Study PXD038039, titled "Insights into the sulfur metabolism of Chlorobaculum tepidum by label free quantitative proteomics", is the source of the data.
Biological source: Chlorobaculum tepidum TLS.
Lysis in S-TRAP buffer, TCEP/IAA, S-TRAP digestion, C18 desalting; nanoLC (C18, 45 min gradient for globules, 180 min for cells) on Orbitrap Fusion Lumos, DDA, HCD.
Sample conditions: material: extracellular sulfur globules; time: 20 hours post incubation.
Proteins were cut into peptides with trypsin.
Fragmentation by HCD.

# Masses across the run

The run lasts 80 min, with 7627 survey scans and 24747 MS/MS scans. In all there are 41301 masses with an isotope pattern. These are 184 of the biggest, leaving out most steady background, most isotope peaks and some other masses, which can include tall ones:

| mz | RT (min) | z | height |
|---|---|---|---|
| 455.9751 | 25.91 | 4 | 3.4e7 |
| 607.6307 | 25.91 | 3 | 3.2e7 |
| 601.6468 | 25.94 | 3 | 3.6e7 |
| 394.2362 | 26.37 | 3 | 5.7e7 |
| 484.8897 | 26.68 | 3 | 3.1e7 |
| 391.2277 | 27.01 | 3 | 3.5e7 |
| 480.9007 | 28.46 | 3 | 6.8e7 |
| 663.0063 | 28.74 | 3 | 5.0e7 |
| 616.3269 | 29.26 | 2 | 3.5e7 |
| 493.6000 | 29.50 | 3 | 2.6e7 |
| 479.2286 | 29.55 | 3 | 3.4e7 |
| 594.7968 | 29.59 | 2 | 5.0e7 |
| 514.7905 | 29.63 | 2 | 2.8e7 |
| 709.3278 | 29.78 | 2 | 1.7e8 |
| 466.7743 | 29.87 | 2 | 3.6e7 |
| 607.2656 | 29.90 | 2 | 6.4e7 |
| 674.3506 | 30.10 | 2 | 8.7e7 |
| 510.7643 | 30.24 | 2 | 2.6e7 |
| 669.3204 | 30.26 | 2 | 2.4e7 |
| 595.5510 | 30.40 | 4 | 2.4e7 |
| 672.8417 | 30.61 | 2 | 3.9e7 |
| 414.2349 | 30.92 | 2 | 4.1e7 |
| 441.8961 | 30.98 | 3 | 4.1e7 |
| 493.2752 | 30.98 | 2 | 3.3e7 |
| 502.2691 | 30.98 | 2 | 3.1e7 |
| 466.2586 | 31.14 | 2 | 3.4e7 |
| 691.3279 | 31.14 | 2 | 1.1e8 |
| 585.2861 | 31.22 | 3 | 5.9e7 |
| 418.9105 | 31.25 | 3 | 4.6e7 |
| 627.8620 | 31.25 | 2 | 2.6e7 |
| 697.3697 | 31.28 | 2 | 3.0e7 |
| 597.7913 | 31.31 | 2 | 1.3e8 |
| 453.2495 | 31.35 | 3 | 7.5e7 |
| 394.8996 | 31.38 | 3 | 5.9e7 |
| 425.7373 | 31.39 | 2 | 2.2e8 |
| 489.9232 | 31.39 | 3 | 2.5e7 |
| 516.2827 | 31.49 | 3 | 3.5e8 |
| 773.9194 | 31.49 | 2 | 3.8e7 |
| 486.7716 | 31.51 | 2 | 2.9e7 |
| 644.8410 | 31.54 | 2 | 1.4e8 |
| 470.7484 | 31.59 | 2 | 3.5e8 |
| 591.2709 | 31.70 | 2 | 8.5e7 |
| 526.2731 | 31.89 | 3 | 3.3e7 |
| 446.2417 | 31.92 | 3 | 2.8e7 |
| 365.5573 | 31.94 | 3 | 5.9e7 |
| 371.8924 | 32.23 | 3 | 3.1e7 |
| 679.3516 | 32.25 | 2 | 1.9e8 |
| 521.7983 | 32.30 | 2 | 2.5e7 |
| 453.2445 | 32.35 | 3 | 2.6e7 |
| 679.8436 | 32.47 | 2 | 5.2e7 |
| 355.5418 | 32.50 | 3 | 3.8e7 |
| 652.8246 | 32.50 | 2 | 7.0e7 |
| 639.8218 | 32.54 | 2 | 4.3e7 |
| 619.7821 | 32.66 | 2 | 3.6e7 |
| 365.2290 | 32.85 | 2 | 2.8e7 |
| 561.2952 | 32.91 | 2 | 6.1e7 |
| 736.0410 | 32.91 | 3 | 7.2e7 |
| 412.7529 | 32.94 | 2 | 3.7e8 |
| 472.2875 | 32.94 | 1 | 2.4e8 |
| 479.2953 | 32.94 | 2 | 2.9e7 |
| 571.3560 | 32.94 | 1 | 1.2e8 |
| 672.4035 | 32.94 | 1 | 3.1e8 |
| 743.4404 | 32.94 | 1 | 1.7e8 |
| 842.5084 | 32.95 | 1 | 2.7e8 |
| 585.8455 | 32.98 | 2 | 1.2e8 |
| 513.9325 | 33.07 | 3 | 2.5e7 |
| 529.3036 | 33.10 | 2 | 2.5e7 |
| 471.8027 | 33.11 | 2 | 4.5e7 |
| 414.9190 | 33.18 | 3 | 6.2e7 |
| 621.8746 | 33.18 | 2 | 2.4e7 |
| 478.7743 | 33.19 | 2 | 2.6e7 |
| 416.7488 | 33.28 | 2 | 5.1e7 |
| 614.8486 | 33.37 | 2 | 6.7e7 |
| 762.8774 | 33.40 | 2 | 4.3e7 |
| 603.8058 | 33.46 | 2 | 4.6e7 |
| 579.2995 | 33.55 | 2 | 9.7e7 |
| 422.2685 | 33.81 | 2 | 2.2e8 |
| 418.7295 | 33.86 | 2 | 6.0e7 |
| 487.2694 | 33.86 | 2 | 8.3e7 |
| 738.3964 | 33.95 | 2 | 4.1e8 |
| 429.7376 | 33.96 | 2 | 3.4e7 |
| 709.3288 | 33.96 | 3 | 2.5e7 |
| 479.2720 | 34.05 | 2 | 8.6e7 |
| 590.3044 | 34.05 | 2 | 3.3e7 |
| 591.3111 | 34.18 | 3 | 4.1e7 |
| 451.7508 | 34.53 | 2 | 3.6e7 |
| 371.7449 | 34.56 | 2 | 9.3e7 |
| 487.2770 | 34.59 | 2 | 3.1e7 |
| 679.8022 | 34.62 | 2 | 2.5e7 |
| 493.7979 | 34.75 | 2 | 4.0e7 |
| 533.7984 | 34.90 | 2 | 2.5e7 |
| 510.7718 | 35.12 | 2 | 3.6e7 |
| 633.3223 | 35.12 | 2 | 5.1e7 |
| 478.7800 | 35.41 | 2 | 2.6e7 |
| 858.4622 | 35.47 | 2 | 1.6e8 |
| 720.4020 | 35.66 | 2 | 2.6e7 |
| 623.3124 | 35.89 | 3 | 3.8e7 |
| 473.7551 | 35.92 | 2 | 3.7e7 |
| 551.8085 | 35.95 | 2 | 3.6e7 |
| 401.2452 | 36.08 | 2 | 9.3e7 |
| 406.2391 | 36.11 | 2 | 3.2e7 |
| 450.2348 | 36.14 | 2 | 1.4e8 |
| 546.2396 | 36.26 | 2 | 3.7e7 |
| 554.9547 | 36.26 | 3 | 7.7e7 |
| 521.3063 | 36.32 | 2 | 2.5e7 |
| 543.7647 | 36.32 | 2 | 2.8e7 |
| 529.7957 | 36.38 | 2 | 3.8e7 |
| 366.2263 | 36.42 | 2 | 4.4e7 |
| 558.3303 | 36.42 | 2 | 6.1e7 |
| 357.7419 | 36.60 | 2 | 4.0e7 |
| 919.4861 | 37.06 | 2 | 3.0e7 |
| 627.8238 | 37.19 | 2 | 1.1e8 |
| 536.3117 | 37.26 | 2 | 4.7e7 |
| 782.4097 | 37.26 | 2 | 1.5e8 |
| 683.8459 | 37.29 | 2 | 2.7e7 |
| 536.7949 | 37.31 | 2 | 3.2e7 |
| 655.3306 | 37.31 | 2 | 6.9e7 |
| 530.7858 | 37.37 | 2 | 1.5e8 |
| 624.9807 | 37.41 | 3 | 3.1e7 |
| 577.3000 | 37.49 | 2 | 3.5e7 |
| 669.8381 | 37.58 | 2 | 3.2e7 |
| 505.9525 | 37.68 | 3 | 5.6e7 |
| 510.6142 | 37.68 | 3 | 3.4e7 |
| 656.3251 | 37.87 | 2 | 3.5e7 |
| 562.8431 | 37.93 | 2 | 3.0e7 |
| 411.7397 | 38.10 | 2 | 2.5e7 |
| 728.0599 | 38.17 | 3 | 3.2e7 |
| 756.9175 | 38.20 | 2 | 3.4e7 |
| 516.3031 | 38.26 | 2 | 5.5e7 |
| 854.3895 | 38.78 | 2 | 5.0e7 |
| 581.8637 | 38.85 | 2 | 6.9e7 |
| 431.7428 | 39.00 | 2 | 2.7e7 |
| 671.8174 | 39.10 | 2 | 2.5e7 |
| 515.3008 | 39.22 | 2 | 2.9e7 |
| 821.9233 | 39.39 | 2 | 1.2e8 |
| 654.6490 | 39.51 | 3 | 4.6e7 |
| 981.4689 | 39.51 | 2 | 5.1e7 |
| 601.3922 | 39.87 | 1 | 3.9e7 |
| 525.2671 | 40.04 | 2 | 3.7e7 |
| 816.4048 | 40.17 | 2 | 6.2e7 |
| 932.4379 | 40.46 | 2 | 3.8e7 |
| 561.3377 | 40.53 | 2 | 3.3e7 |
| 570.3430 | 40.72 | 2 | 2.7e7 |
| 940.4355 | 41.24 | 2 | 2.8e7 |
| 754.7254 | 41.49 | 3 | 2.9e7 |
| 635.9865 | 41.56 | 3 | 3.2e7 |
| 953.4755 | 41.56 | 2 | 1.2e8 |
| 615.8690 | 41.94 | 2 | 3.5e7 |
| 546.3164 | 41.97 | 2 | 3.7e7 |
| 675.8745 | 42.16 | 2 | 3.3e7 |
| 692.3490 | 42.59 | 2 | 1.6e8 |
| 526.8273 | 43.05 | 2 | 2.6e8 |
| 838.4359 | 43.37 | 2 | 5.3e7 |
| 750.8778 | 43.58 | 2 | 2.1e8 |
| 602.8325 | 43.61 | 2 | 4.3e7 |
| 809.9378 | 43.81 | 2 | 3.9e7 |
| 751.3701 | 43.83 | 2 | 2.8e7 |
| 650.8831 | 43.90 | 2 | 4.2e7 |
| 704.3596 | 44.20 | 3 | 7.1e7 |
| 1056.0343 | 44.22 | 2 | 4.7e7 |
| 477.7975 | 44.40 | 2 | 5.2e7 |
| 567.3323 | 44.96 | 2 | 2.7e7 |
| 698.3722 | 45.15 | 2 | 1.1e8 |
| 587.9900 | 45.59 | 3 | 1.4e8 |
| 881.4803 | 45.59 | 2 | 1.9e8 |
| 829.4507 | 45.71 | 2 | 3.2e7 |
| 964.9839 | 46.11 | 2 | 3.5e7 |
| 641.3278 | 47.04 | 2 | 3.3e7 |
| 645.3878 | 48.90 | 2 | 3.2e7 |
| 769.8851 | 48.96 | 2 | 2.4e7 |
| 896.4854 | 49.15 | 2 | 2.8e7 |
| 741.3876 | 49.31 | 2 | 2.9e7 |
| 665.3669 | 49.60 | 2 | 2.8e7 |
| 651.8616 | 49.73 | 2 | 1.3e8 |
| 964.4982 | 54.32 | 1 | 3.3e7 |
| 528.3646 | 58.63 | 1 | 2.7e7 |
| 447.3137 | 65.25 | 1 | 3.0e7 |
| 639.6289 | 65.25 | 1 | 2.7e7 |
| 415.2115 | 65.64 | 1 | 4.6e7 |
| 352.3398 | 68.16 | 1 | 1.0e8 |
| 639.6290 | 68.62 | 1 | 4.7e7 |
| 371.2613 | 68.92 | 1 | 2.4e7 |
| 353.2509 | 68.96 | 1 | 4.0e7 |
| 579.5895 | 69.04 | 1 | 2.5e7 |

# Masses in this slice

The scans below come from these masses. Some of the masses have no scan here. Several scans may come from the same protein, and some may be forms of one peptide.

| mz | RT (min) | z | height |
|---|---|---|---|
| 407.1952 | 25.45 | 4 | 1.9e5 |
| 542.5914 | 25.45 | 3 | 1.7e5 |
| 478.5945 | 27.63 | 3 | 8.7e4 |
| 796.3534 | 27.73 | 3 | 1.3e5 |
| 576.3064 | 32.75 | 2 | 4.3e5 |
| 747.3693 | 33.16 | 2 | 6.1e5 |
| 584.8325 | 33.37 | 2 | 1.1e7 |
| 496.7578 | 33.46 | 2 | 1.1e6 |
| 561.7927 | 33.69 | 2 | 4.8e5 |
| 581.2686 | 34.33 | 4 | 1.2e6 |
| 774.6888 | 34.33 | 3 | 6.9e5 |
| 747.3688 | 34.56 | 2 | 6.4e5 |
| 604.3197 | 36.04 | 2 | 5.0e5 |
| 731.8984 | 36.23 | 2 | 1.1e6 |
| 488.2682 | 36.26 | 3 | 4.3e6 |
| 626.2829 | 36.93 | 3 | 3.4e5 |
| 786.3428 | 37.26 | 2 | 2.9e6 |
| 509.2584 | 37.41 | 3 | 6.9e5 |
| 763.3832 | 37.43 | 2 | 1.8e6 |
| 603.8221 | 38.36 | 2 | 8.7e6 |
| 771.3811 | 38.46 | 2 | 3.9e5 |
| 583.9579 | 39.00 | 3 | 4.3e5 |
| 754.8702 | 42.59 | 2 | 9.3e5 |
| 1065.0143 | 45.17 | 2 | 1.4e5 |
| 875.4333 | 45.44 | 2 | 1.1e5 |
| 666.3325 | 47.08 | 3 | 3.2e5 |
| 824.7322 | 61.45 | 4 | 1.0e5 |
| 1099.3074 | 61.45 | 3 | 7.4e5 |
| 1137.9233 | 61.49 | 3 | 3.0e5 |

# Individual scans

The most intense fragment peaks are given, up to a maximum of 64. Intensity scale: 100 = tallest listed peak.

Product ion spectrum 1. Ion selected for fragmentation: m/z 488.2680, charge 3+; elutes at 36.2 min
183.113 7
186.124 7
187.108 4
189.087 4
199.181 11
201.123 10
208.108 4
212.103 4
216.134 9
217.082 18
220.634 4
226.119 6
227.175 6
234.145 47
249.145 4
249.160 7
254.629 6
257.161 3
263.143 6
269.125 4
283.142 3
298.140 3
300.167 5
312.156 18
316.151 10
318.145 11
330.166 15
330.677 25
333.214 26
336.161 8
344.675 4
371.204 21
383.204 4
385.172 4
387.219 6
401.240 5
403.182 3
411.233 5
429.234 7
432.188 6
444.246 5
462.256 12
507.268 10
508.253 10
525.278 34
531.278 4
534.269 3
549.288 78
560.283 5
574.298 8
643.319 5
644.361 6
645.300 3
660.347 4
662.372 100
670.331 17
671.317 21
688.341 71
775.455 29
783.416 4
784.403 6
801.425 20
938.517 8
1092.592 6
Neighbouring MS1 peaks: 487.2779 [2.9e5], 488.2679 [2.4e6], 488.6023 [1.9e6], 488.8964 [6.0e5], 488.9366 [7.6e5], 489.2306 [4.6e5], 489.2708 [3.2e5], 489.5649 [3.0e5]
Best candidate: AGKNPGYILSEVSK - 0.99
Ion assignments:
- internal-LS-H2O, 183.113
- internal-GK, 186.124
- internal-VS, 187.108
- internal-SE-CO, 189.087
- internal-IL-CO, 199.181
- internal-LS, 201.123
- internal-NP, 212.103
- y2-H2O, 216.134
- internal-SE, 217.082
- b5-NH3 2+, 226.119
- internal-IL, 227.175
- y2, 234.145
- b6-NH3 2+, 254.629
- b3, 257.161
- b6 2+, 263.143
- internal-NPG, 269.125
- internal-SEV-H2O, 298.140
- internal-GKN, 300.167
- internal-LSE-H2O, 312.156
- internal-SEV, 316.151
- internal-PGY, 318.145
- internal-LSE, 330.166
- y3, 333.214
- b7-NH3 2+, 336.161
- b7 2+, 344.675
- b4, 371.204
- internal-SEVS, 403.182
- internal-LSEV, 429.234
- internal-NPGY, 432.188
- y4-H2O, 444.246
- y4, 462.256
- b6-H2O, 507.268
- b6-NH3, 508.253
- b6, 525.278
- y5-H2O, 531.278
- y5, 549.288
- y6-H2O, 644.361
- a7, 660.347
- y6, 662.372
- b7-H2O, 670.331
- b7-NH3, 671.317
- b7, 688.341
- y7, 775.455
- b8-H2O, 783.416
- b8-NH3, 784.403
- b8, 801.425
- y8, 938.517
- y10, 1092.592

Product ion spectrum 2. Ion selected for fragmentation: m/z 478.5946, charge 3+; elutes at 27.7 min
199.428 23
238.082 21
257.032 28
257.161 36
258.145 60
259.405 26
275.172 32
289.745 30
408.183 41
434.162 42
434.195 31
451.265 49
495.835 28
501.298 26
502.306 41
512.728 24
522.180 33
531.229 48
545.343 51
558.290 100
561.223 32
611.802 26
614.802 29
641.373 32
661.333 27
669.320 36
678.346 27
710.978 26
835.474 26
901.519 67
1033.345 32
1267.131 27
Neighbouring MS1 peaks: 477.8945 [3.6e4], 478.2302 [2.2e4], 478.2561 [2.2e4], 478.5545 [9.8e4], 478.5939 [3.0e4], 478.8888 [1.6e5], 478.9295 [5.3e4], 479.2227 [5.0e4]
Best candidate: TASSSVGQTIGKAAR - 0.60
Ion assignments:
- b5, 434.195
- y9 2+, 451.265
- y5, 502.306
- y9, 901.519

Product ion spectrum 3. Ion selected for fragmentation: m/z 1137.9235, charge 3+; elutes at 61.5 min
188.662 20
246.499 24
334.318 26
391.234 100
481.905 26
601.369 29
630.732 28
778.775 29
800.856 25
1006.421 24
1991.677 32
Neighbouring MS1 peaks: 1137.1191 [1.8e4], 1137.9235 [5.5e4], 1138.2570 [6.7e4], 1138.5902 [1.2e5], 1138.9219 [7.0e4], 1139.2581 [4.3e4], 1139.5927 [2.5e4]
Best candidate: DALGDM(ox)IESIQGAAGLVVEAIQQGPM(ox)ALPIPFK - 0.60
Ion assignments:
- y3, 391.234
- y5, 601.369

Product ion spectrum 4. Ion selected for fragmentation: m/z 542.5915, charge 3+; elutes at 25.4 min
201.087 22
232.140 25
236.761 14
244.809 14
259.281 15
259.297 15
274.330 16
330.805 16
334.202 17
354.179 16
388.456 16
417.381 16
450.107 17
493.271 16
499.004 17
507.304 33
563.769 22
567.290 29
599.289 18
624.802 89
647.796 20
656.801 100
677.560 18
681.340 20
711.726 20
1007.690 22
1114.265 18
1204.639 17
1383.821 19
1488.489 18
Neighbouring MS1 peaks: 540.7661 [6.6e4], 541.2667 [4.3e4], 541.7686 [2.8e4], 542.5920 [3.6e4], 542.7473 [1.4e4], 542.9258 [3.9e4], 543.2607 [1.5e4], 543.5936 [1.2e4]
Best candidate: EAIDAM(ox)NDKDFKGR - 0.90
Ion assignments:
- b2, 201.087
- y2, 232.140
- y4, 507.304
- y9 2+, 563.769
- y10-CH4SO 2+, 567.290
- y10 2+, 599.289
- y11-CH4SO 2+, 624.802
- y11-H2O 2+, 647.796
- y11 2+, 656.801

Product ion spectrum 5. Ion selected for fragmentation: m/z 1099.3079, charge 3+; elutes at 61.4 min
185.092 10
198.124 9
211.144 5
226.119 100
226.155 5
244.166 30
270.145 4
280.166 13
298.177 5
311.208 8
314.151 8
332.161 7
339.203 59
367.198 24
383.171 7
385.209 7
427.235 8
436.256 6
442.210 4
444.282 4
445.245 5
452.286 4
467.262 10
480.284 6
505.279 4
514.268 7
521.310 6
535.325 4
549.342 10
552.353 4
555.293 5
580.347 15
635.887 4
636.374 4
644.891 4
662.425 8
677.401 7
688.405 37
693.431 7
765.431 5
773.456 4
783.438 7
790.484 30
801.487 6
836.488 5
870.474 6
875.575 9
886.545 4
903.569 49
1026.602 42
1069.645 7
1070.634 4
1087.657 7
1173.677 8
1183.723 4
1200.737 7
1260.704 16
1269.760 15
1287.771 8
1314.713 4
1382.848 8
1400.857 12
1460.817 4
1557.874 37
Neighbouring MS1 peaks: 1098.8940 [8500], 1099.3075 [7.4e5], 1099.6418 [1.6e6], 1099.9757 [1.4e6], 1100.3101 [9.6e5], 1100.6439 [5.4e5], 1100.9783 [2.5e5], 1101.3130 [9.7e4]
Best candidate: LPLPQIQLPSISLPQLPSISFPQLPFSLPK - 0.99
Ion assignments:
- internal-PS, 185.092
- internal-PQ-CO, 198.124
- b2, 211.144
- internal-PQ, 226.119
- y2-H2O, 226.155
- y2, 244.166
- internal-LPS-H2O, 280.166
- internal-LPS, 298.177
- internal-SFP-H2O, 314.151
- internal-SFP, 332.161
- internal-LPQ, 339.203
- internal-PSIS, 385.209
- internal-PLPQ, 436.256
- y4, 444.282
- internal-ISFP, 445.245
- internal-LPQI, 452.286
- internal-PQIQ, 467.262
- b5, 549.342
- internal-PQIQL, 580.347
- internal-PQLPSI, 636.374
- b6, 662.425
- internal-PLPQIQ, 677.401
- y6, 688.405
- b7-NH3, 773.456
- b7, 790.484
- y7, 801.487
- a8, 875.575
- b8-NH3, 886.545
- b8, 903.569
- y9, 1026.602
- b10-H2O, 1069.645
- b10-NH3, 1070.634
- b10, 1087.657
- y10, 1173.677
- b11-NH3, 1183.723
- b11, 1200.737
- y11, 1260.704
- b12-H2O, 1269.760
- b12, 1287.771
- b13-H2O, 1382.848
- b13, 1400.857
- y13, 1460.817
- y14, 1557.874

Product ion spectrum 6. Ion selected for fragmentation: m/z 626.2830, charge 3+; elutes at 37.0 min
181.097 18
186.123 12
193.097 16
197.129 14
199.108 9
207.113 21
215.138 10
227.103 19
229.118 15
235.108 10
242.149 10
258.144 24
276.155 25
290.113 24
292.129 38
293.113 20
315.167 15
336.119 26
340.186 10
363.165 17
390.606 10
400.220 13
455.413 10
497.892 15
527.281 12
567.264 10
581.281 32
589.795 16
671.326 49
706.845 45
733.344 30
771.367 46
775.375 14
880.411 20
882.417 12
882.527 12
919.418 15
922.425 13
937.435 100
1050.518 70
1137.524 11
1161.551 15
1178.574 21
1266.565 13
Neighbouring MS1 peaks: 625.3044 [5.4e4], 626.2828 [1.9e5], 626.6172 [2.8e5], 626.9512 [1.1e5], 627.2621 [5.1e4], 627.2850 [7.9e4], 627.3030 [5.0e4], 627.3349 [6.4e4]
Best candidate: DGYEAYQLGFGERDEK - 0.99
Ion assignments:
- internal-AY-CO, 207.113
- internal-AY, 235.108
- internal-QL, 242.149
- y2-H2O, 258.144
- y2, 276.155
- internal-YQ, 292.129
- internal-YE, 293.113
- b3, 336.119
- internal-AYQ, 363.165
- y10-NH3 2+, 581.281
- y10 2+, 589.795
- y11 2+, 671.326
- y12 2+, 706.845
- y6, 733.344
- y13 2+, 771.367
- y7, 880.411
- y8-H2O, 919.418
- y8, 937.435
- y9, 1050.518
- y10-NH3, 1161.551
- y10, 1178.574

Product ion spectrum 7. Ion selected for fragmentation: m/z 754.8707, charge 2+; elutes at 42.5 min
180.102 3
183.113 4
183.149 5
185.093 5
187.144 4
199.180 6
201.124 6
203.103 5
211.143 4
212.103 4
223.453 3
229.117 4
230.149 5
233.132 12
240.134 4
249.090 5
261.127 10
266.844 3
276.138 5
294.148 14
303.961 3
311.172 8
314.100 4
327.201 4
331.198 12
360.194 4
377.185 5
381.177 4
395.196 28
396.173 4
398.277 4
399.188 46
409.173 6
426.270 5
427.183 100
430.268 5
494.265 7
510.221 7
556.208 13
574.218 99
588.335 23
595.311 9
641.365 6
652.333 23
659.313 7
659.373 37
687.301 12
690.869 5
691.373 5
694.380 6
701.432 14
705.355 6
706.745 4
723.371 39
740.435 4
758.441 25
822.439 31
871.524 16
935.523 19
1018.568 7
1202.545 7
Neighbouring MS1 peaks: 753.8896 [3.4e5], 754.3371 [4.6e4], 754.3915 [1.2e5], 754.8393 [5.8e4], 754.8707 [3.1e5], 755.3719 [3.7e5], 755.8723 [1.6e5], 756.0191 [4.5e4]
Best candidate: (pyro)-QSDLM(ox)IVAGTVTM(ox)K - 0.99
Ion assignments:
- internal-TV-H2O, 183.113
- internal-TV, 201.124
- internal-DL, 229.117
- y2-CH4SO, 230.149
- internal-LM(ox)-CO, 233.132
- internal-TM(ox), 249.090
- internal-LM(ox), 261.127
- y2-H2O, 276.138
- y2, 294.148
- b3, 314.100
- y3-CH4SO, 331.198
- internal-M(ox)IV, 360.194
- y3-H2O, 377.185
- y3, 395.196
- a4, 399.188
- b4-H2O, 409.173
- b4, 427.183
- y4-CH4SO, 430.268
- y4, 494.265
- b5-CH4SO, 510.221
- b5-H2O, 556.208
- b5, 574.218
- y6-CH4SO, 588.335
- y5, 595.311
- y6, 652.333
- y7-CH4SO, 659.373
- b6, 687.301
- y7-H2O, 705.355
- y7, 723.371
- y8-CH4SO, 758.441
- y8, 822.439
- y9-CH4SO, 871.524
- y9, 935.523
- y10-CH4SO, 1018.568

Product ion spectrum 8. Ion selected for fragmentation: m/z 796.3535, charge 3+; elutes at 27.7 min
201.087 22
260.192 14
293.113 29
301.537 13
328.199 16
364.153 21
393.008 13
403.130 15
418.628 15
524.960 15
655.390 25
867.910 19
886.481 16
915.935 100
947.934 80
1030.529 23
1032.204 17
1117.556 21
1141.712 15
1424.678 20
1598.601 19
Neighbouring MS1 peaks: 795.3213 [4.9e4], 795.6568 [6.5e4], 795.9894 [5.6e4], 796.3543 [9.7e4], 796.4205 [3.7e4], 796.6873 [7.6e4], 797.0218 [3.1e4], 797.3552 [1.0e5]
Best candidate: no peptide assigned

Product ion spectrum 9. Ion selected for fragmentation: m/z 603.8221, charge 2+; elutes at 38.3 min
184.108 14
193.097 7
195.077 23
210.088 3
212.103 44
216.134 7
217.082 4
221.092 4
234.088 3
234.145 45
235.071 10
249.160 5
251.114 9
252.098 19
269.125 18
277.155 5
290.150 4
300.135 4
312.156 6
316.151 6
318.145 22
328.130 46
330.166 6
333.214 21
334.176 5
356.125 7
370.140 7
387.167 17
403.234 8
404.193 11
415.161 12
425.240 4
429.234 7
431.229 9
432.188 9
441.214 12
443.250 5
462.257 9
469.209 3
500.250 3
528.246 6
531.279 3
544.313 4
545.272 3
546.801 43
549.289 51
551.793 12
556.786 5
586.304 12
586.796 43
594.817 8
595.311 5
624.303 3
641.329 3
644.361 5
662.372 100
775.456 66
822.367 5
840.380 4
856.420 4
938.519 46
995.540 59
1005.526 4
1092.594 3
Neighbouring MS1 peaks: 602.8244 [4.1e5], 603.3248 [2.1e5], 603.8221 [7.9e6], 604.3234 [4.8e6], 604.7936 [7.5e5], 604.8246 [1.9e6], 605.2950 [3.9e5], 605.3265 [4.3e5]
Relative to scan 1, this peptide measures about 256.15 Da lighter. Shared peaks include scan 1's y2, y3, y4, y5, y6, y7, y8 and y10. Shifted by that mass: that scan's b6 to 269.125 (b3 here), b7 to 432.188 (b4 here), b8 to 545.272 (b5 here).
Best candidate: NPGYILSEVSK - 0.99
Ion assignments:
- a2, 184.108
- internal-GY-CO, 193.097
- b2-NH3, 195.077
- b2, 212.103
- y2-H2O, 216.134
- internal-SE, 217.082
- internal-GY, 221.092
- y2, 234.145
- internal-YI-CO, 249.160
- b3-H2O, 251.114
- b3-NH3, 252.098
- b3, 269.125
- internal-YI, 277.155
- internal-LSE-H2O, 312.156
- internal-SEV, 316.151
- internal-PGY, 318.145
- internal-LSE, 330.166
- y3, 333.214
- internal-GYI, 334.176
- a4, 404.193
- b4-NH3, 415.161
- internal-LSEV, 429.234
- internal-PGYI, 431.229
- b4, 432.188
- internal-ILSE, 443.250
- y4, 462.257
- b5-NH3, 528.246
- y5-H2O, 531.279
- internal-PGYIL, 544.313
- b5, 545.272
- y10 2+, 546.801
- y5, 549.289
- p-H2O 2+, 594.817
- p-NH3 2+, 595.311
- b6-NH3, 641.329
- y6-H2O, 644.361
- y6, 662.372
- y7, 775.456
- b8-H2O, 856.420
- y8, 938.519
- y9, 995.540
- y10, 1092.594

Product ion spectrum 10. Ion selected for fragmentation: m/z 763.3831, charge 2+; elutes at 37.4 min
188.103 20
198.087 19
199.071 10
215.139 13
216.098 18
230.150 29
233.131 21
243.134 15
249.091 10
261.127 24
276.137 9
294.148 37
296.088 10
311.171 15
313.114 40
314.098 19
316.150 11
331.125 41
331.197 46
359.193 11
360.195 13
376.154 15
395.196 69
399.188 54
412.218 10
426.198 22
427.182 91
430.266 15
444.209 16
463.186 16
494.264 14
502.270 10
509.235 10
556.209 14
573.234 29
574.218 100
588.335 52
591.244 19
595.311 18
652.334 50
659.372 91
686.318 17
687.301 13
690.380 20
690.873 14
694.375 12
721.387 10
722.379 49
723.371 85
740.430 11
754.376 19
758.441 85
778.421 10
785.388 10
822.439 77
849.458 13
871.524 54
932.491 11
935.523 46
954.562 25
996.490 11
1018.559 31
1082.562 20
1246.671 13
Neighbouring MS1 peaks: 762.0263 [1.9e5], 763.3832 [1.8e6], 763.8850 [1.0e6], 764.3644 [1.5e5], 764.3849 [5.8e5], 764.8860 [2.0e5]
Compared with scan 7, the neutral mass is about 17.02 Da heavier. Shared peaks include that scan's y2, y3, y4, y5, y6, y7, y8 and y9. Moved by the same mass: that scan's b3 to 331.125, b4 to 444.209, b5 to 591.244.
Best candidate: QSDLM(ox)IVAGTVTM(ox)K - 0.99
Ion assignments:
- a2, 188.103
- b2-H2O, 198.087
- b2-NH3, 199.071
- b2, 216.098
- y2-CH4SO, 230.150
- internal-LM(ox)-CO, 233.131
- internal-TM(ox), 249.091
- internal-LM(ox), 261.127
- y2-H2O, 276.137
- y2, 294.148
- b3-H2O, 313.114
- b3-NH3, 314.098
- internal-SDL, 316.150
- b3, 331.125
- y3-CH4SO, 331.197
- internal-GTVT, 359.193
- internal-M(ox)IV, 360.195
- internal-DLM(ox), 376.154
- y3, 395.196
- b4-H2O, 426.198
- b4-NH3, 427.182
- y4-CH4SO, 430.266
- b4, 444.209
- internal-SDLM(ox), 463.186
- y4, 494.264
- b5-H2O, 573.234
- b5-NH3, 574.218
- y6-CH4SO, 588.335
- b5, 591.244
- y5, 595.311
- y6, 652.334
- y7-CH4SO, 659.372
- b6-H2O, 686.318
- b6-NH3, 687.301
- y7, 723.371
- p-H2O 2+, 754.376
- y8-CH4SO, 758.441
- b7-H2O, 785.388
- y8, 822.439
- y9-CH4SO, 871.524
- y9, 935.523
- y10-CH4SO, 1018.559
- y10, 1082.562
- y12-CH4SO, 1246.671

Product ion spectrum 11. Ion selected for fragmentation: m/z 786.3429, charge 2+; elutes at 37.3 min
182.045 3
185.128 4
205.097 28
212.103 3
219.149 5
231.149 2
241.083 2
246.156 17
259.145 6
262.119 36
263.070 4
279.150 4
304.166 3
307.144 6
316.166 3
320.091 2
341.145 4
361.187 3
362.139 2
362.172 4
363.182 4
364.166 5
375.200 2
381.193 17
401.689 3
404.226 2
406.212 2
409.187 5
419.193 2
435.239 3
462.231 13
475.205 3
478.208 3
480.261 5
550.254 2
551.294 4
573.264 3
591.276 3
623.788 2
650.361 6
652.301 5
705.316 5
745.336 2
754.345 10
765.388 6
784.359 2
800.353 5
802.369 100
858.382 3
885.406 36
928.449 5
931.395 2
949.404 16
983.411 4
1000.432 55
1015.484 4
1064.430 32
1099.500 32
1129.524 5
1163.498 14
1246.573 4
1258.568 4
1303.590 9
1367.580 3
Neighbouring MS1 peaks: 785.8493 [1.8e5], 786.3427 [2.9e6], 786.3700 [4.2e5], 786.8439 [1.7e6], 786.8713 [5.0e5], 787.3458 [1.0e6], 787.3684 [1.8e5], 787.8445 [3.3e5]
Best candidate: GFGFVDM(ox)PNESEAR - 0.99
Ion assignments:
- b2, 205.097
- internal-PN, 212.103
- y2, 246.156
- b3, 262.119
- internal-DM(ox), 263.070
- internal-GFV, 304.166
- internal-PNE, 341.145
- internal-VDM(ox), 362.139
- internal-FVD, 362.172
- y3, 375.200
- a4, 381.193
- y7 2+, 401.689
- b4, 409.187
- internal-GFVD, 419.193
- y4, 462.231
- y8 2+, 475.205
- y5-H2O, 573.264
- y5, 591.276
- y6, 705.316
- p-CH4SO 2+, 754.345
- y7-H2O, 784.359
- y7, 802.369
- y8-CH4SO, 885.406
- y8-H2O, 931.395
- y8, 949.404
- y9-CH4SO, 1000.432
- y9, 1064.430
- y10-CH4SO, 1099.500
- y10, 1163.498
- y11-CH4SO, 1246.573
- y12-CH4SO, 1303.590
- y12, 1367.580
Likely interfering peptide: AIEENSYDVFTQR, 2+, precursor 786.37. Ions: b2 185.128, y3 404.226, y4 551.294, y5 650.361, y6 765.388, y7 928.449, y8 1015.484, y9 1129.524, y10 1258.568

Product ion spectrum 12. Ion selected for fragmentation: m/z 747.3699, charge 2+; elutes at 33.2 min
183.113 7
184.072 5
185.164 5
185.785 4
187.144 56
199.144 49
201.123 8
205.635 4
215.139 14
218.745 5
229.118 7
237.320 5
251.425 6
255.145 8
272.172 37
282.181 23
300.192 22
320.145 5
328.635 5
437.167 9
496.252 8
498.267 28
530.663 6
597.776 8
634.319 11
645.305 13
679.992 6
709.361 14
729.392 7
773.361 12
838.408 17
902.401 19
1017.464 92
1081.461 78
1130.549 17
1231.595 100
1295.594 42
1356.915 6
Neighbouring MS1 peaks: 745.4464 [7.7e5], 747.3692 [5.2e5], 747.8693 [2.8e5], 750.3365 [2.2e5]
Best candidate: VVTLYEQM(diox)PEPR - 0.40
Ion assignments:
- b2, 199.144
- y2-NH3, 255.145
- y2, 272.172
- b3-H2O, 282.181
- b3, 300.192
- y4, 498.267
- y9 2+, 597.776
- y8, 1081.461
- y10, 1295.594

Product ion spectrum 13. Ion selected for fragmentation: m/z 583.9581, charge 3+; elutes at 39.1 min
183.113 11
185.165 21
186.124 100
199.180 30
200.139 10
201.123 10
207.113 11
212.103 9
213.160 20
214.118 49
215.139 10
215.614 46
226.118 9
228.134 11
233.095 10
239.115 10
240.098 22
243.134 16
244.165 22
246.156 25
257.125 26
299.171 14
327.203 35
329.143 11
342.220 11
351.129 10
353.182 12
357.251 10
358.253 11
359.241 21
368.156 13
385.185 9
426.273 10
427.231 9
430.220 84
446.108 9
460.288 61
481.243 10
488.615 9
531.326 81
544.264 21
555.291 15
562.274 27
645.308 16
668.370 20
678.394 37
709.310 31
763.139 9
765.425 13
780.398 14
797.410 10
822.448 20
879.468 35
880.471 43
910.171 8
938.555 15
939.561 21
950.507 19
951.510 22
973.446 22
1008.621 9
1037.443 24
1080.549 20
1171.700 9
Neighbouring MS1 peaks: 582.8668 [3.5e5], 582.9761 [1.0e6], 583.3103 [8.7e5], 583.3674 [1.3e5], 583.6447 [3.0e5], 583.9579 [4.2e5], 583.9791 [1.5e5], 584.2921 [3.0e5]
Best candidate: NVLVTSVDNVM(ox)NW(ox)AR - 0.75
Ion assignments:
- a2, 186.124
- b2, 214.118
- y2, 246.156
- b3, 327.203
- internal-VDN, 329.143
- b4, 426.273
- y3-H2O, 430.220
- y4-H2O, 544.264
- y4, 562.274
- y5-CH4SO, 645.308
- y5, 709.310
- y8-CH4SO, 973.446
- y8, 1037.443

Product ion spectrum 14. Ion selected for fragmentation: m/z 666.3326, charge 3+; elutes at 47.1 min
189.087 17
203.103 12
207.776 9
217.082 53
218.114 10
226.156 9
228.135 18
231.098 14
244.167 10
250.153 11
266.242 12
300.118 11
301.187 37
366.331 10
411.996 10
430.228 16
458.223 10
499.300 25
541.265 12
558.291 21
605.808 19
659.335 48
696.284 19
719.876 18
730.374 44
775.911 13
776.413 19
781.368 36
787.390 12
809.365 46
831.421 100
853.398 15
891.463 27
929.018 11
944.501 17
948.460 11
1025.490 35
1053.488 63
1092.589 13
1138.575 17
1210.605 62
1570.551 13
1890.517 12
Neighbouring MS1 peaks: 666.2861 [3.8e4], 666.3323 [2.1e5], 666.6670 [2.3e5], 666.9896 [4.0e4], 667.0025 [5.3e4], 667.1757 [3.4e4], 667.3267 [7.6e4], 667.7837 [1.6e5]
Best candidate: QSDLMIVAGTVTMKM(ox)AER - 0.40; alternatively QSDLMIVAGTVTM(ox)KMAER - 0.20
Positional isomers that this scan does not fully resolve.
Ion assignments (top candidate):
- y11 2+, 605.808
- y6, 781.368
- y16 2+, 891.463
- y11, 1210.605

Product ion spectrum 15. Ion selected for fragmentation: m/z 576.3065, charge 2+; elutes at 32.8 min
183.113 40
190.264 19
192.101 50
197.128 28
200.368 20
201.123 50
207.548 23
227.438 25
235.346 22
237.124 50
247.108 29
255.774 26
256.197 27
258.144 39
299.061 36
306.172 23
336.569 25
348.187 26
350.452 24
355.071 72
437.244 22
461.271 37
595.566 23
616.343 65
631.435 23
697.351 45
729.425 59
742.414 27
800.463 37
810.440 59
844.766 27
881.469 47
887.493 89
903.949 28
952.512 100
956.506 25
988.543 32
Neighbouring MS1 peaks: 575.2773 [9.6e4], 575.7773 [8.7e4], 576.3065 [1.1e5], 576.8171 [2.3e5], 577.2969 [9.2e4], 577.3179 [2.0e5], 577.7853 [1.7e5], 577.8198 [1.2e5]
Best candidate: YTSAIEAQIR - 0.99
Ion assignments:
- a2, 237.124
- b2-H2O, 247.108
- y5, 616.343
- y6, 729.425
- y7, 800.463
- y8, 887.493
- y9, 988.543

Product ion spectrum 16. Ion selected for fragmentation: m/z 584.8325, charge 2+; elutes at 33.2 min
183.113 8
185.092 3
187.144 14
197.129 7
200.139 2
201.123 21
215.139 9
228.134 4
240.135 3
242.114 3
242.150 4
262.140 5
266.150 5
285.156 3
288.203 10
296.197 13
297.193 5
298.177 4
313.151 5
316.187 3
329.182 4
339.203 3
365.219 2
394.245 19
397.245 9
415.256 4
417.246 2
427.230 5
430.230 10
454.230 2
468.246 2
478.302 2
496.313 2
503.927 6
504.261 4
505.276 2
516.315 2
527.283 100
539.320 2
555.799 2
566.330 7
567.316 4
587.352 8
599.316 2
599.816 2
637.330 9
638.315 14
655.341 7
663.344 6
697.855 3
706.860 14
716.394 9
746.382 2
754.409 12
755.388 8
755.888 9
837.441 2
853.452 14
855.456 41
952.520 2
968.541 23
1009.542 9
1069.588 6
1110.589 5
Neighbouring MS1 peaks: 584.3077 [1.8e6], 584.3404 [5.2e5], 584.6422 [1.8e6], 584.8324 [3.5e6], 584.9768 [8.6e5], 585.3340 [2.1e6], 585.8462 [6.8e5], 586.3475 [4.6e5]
Best candidate: VTITVQPPAKD - 0.99
Ion assignments:
- b2-H2O, 183.113
- internal-TI-CO, 187.144
- internal-TI-H2O, 197.129
- internal-AK, 200.139
- b2, 201.123
- internal-TI, 215.139
- internal-VQ, 228.134
- y2, 262.140
- internal-PPA, 266.150
- b3-H2O, 296.197
- internal-PAK, 297.193
- internal-TIT-H2O, 298.177
- internal-TIT, 316.187
- internal-TVQ, 329.182
- internal-PPAK, 394.245
- b4-H2O, 397.245
- b4, 415.256
- y4, 430.230
- b5-H2O, 496.313
- y5, 527.283
- y6-H2O, 637.330
- y6-NH3, 638.315
- y6, 655.341
- y7, 754.409
- y8-H2O, 837.441
- y8, 855.456
- y9, 968.541
- y10, 1069.588

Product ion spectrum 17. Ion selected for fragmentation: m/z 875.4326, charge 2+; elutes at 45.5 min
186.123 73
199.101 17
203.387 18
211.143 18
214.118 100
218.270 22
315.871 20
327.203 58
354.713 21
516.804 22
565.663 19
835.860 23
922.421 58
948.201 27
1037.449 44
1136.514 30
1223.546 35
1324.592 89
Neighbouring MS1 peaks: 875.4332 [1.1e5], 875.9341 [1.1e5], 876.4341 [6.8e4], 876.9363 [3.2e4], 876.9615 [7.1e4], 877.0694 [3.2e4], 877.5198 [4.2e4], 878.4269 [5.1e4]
Best candidate: NVLVTSVDNVM(diox)NWAR - 0.55; alternatively NVLVTSVDNVMNW(diox)AR - 0.30
Positional isomers that this scan does not fully resolve.
Ion assignments (top candidate):
- a2, 186.123
- b2, 214.118
- b3, 327.203
- y7, 922.421
- y8, 1037.449
- y9, 1136.514
- y10, 1223.546
- y11, 1324.592

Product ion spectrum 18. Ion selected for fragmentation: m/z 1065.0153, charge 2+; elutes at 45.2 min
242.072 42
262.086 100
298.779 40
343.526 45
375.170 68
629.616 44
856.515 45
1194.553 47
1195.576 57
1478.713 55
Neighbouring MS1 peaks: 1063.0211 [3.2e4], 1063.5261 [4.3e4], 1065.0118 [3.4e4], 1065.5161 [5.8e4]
Best candidate: M(ox)NIYIGNLPYSVTDEDLR - 0.90
Ion assignments:
- b2, 262.086
- b3, 375.170
- b10, 1195.576
- y13, 1478.713

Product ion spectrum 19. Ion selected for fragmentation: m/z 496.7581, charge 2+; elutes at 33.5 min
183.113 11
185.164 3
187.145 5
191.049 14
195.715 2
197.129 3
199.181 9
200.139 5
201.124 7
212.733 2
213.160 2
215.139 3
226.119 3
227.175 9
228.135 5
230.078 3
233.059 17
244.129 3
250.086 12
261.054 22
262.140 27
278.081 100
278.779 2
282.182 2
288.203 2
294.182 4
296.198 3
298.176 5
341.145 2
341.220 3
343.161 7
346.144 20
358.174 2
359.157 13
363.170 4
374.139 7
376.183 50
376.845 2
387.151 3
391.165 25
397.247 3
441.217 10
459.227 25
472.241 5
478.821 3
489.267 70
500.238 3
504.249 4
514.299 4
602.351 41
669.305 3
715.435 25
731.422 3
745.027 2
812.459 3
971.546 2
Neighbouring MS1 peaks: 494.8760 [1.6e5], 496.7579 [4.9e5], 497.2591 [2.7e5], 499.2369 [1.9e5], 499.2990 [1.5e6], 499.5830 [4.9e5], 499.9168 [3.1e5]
Best candidate: M(diox)NLIINDK - 0.90
Ion assignments:
- internal-LI-CO, 199.181
- internal-NL-CO, 200.139
- internal-LI, 227.175
- internal-NL, 228.135
- internal-ND, 230.078
- y2-H2O, 244.129
- a2, 250.086
- b2-NH3, 261.054
- y2, 262.140
- b2, 278.081
- internal-NLI, 341.220
- internal-IND, 343.161
- y3-H2O, 358.174
- y3-NH3, 359.157
- a3, 363.170
- b3-NH3, 374.139
- y3, 376.183
- b3, 391.165
- y4-NH3, 472.241
- y4, 489.267
- b4, 504.249
- y5, 602.351
- y6, 715.435
- y7-NH3, 812.459

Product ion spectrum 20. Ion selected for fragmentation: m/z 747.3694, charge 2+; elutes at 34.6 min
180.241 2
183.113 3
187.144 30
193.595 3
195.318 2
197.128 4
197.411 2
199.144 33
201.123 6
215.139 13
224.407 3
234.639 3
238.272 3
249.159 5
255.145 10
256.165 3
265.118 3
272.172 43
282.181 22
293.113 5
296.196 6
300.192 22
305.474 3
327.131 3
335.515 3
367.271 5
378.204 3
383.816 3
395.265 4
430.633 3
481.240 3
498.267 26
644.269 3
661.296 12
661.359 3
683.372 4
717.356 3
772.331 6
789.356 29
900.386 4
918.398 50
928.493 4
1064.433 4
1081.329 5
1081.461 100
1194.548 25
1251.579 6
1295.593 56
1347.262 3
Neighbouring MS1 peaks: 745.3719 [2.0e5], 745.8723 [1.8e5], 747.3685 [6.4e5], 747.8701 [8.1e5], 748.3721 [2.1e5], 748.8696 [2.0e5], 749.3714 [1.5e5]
Best candidate: VVTLYEQM(diox)PEPR - 0.90
Ion assignments:
- internal-VT-H2O, 183.113
- internal-TL-CO, 187.144
- internal-TL-H2O, 197.128
- b2, 199.144
- internal-VT, 201.123
- internal-TL, 215.139
- y2-NH3, 255.145
- internal-YE-CO, 265.118
- y2, 272.172
- b3-H2O, 282.181
- internal-YE, 293.113
- b3, 300.192
- internal-TLY, 378.204
- b4-H2O, 395.265
- y4-NH3, 481.240
- y4, 498.267
- y5-NH3, 644.269
- y5, 661.296
- y6-NH3, 772.331
- y6, 789.356
- y7-H2O, 900.386
- y7, 918.398
- y8-NH3, 1064.433
- y8, 1081.461
- y9, 1194.548
- y10, 1295.593

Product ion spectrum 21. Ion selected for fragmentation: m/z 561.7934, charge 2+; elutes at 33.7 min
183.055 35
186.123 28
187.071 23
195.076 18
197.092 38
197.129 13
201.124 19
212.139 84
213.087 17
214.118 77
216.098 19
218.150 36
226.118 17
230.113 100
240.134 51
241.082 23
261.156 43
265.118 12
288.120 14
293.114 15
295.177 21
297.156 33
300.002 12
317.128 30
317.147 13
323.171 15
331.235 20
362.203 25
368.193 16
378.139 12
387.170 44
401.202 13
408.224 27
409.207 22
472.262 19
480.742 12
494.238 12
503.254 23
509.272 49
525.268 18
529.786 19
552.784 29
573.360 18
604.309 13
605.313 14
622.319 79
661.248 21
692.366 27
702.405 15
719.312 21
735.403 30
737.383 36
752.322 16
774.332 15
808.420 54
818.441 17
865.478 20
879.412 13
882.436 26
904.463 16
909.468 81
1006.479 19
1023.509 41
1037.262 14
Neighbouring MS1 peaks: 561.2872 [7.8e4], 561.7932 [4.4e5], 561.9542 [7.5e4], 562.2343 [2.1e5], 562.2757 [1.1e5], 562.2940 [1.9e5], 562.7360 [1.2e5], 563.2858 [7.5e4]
Best candidate: VNTADLTFNK - 0.99
Ion assignments:
- a2, 186.123
- b2-NH3, 197.092
- b2, 214.118
- y2, 261.156
- internal-TAD, 288.120
- b3-H2O, 297.156
- b4-H2O, 368.193
- internal-TADL, 401.202
- y3, 408.224
- y9-H2O 2+, 503.254
- y4, 509.272
- p-H2O 2+, 552.784
- y6, 737.383
- y7, 808.420
- y8, 909.468
- y9-NH3, 1006.479
- y9, 1023.509

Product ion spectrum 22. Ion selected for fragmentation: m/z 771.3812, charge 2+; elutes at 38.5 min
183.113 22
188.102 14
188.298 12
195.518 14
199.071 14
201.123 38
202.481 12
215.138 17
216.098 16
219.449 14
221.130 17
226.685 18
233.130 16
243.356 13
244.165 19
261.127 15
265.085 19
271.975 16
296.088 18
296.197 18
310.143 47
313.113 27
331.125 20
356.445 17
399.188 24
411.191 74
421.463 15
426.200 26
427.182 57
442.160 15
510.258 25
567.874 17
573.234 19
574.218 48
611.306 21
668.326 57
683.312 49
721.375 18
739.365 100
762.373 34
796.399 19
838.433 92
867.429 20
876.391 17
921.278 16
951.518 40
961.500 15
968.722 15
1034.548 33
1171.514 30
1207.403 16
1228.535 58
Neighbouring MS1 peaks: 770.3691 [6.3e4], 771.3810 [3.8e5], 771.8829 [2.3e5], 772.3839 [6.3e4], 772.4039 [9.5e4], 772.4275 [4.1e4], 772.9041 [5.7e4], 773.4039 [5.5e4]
Against scan 10, the neutral mass is about 16.00 Da heavier. The peaks in common include that scan's b2 and b3. Moved by the same mass: scan 10's y2 to 310.143, y3 to 411.191, y4 to 510.258, y5 to 611.306, y6 to 668.326.
Best candidate: QSDLM(ox)IVAGTVTM(diox)K - 0.90
Ion assignments:
- internal-TV-H2O, 183.113
- a2, 188.102
- b2-NH3, 199.071
- internal-TV, 201.123
- b2, 216.098
- internal-LM(ox)-CO, 233.130
- internal-LM(ox), 261.127
- internal-TM(diox), 265.085
- y2, 310.143
- b3-H2O, 313.113
- b3, 331.125
- y3, 411.191
- b4-H2O, 426.200
- b4-NH3, 427.182
- y4, 510.258
- b5-H2O, 573.234
- b5-NH3, 574.218
- y5, 611.306
- y6, 668.326
- y7, 739.365
- p-H2O 2+, 762.373
- y8, 838.433
- y9, 951.518
- y10-CH4SO, 1034.548

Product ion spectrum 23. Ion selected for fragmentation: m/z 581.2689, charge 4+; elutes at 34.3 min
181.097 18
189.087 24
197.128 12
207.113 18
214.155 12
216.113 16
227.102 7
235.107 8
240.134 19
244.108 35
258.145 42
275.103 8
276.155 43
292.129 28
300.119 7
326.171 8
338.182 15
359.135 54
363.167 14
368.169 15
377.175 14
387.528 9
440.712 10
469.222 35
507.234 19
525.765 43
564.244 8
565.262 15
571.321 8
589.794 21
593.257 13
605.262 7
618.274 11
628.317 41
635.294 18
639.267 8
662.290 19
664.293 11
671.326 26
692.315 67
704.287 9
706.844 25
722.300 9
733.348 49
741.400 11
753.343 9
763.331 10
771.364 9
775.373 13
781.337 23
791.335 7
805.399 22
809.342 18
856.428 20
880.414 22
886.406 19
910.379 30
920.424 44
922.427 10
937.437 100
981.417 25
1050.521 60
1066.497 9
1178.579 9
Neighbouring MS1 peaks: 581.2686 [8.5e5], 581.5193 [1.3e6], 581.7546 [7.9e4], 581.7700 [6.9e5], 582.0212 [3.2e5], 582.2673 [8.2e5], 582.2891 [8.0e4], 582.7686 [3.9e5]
Compared with scan 6, the neutral mass is about 445.22 Da heavier. The peaks in common include that scan's y7, y8, y9, y10, y10 2+, y11 2+, y12 2+ and y13 2+. Shifted by that mass: that scan's b3 to 781.337 (b7 here).
Best candidate: STEKDGYEAYQLGFGERDEK - 0.99
Ion assignments:
- b2, 189.087
- internal-AY-CO, 207.113
- internal-AY, 235.107
- y2-H2O, 258.145
- y2, 276.155
- internal-YQ, 292.129
- b3-H2O, 300.119
- internal-AYQ, 363.167
- y7 2+, 440.712
- y8 2+, 469.222
- y9 2+, 525.765
- y10 2+, 589.794
- b6, 618.274
- y11 2+, 671.326
- y12 2+, 706.844
- y6, 733.348
- a7, 753.343
- b7-H2O, 763.331
- y13 2+, 771.364
- b7, 781.337
- y7, 880.414
- b8, 910.379
- y8, 937.437
- b9, 981.417
- y9, 1050.521
- y10, 1178.579
Likely interfering peptide: GWDLGGAGAGM(ox)R, 2+, precursor 582.27. Ions: b2 244.108, b3 359.135, y5 507.234, y7 635.294, y8 692.315, y9 805.399, y10 920.424

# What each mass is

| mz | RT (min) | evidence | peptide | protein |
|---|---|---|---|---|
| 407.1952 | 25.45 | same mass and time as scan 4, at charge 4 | EAIDAM(ox)NDKDFKGR | RNA-binding protein (Q8KG36) |
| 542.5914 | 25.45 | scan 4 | EAIDAM(ox)NDKDFKGR | RNA-binding protein (Q8KG36) |
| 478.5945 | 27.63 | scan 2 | TASSSVGQTIGKAAR (uncertain) | csmI, if the peptide is right |
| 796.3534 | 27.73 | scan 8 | unknown | - |
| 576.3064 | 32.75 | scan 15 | YTSAIEAQIR | Acyltransferase, HtrB/MsbB family (Q8KFV9) |
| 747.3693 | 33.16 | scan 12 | VVTLYEQM(diox)PEPR (only a guess) | nuoB, if the peptide is right |
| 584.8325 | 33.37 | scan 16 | VTITVQPPAKD | csmI |
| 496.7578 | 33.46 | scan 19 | M(diox)NLIINDK | csmI |
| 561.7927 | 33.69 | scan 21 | VNTADLTFNK | Acyltransferase, HtrB/MsbB family (Q8KFV9) |
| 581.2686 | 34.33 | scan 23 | STEKDGYEAYQLGFGERDEK | rplC |
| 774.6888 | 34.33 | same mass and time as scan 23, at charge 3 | STEKDGYEAYQLGFGERDEK | rplC |
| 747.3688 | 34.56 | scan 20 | VVTLYEQM(diox)PEPR | nuoB |
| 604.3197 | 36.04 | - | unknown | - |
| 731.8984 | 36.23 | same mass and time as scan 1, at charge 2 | AGKNPGYILSEVSK | rplC |
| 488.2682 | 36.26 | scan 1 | AGKNPGYILSEVSK | rplC |
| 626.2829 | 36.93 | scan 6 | DGYEAYQLGFGERDEK | rplC |
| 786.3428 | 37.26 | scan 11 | GFGFVDM(ox)PNESEAR | RNA-binding protein (Q8KG36) |
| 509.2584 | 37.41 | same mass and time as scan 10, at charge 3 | QSDLM(ox)IVAGTVTM(ox)K | nuoB |
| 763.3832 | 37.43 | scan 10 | QSDLM(ox)IVAGTVTM(ox)K | nuoB |
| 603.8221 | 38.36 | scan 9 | NPGYILSEVSK | rplC |
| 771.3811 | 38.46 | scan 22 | QSDLM(ox)IVAGTVTM(diox)K | nuoB |
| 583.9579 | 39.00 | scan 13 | NVLVTSVDNVM(ox)NW(ox)AR (uncertain) | nuoB, if the peptide is right |
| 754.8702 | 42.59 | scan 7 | (pyro)-QSDLM(ox)IVAGTVTM(ox)K | nuoB |
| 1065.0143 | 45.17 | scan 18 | M(ox)NIYIGNLPYSVTDEDLR | RNA-binding protein (Q8KG36) |
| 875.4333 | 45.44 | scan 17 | NVLVTSVDNVM(diox)NWAR (site uncertain) | nuoB |
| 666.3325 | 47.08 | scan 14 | QSDLMIVAGTVTMKM(ox)AER (only a guess) | nuoB, if the peptide is right |
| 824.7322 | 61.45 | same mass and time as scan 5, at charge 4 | LPLPQIQLPSISLPQLPSISFPQLPFSLPK | csmI |
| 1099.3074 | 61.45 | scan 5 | LPLPQIQLPSISLPQLPSISFPQLPFSLPK | csmI |
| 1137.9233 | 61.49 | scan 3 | DALGDM(ox)IESIQGAAGLVVEAIQQGPM(ox)ALPIPFK (uncertain) | csmI, if the peptide is right |

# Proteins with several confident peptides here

- Scans 1, 6, 9 and 23: 4 peptides of Large ribosomal subunit protein uL3 (rplC, Q8KAH2). These scans cover residues 39-58 and 71-84 of its 209 residues.
- Scans 4, 11 and 18: 3 peptides of RNA-binding protein (CT0132, Q8KG36). These scans cover residues 1-18 and 43-70 of its 90 residues.
- Scans 5, 16 and 19: 3 peptides of Chlorosome protein I (csmI, O68988). These scans cover residues 1-8, 184-213 and 234-244 of its 244 residues. Scans 2 and 3 may belong here too.
- Scans 7, 10, 17, 20 and 22: 3 peptides of NADH-quinone oxidoreductase subunit B (nuoB, Q8KEC2). These scans cover residues 12-26, 67-80 and 85-96 of its 189 residues. Scans 12, 13 and 14 may belong here too.
- Scans 15 and 21: 2 peptides of Acyltransferase, HtrB/MsbB family (CT0211, Q8KFV9). These scans cover residues 264-273 and 283-292 of its 310 residues.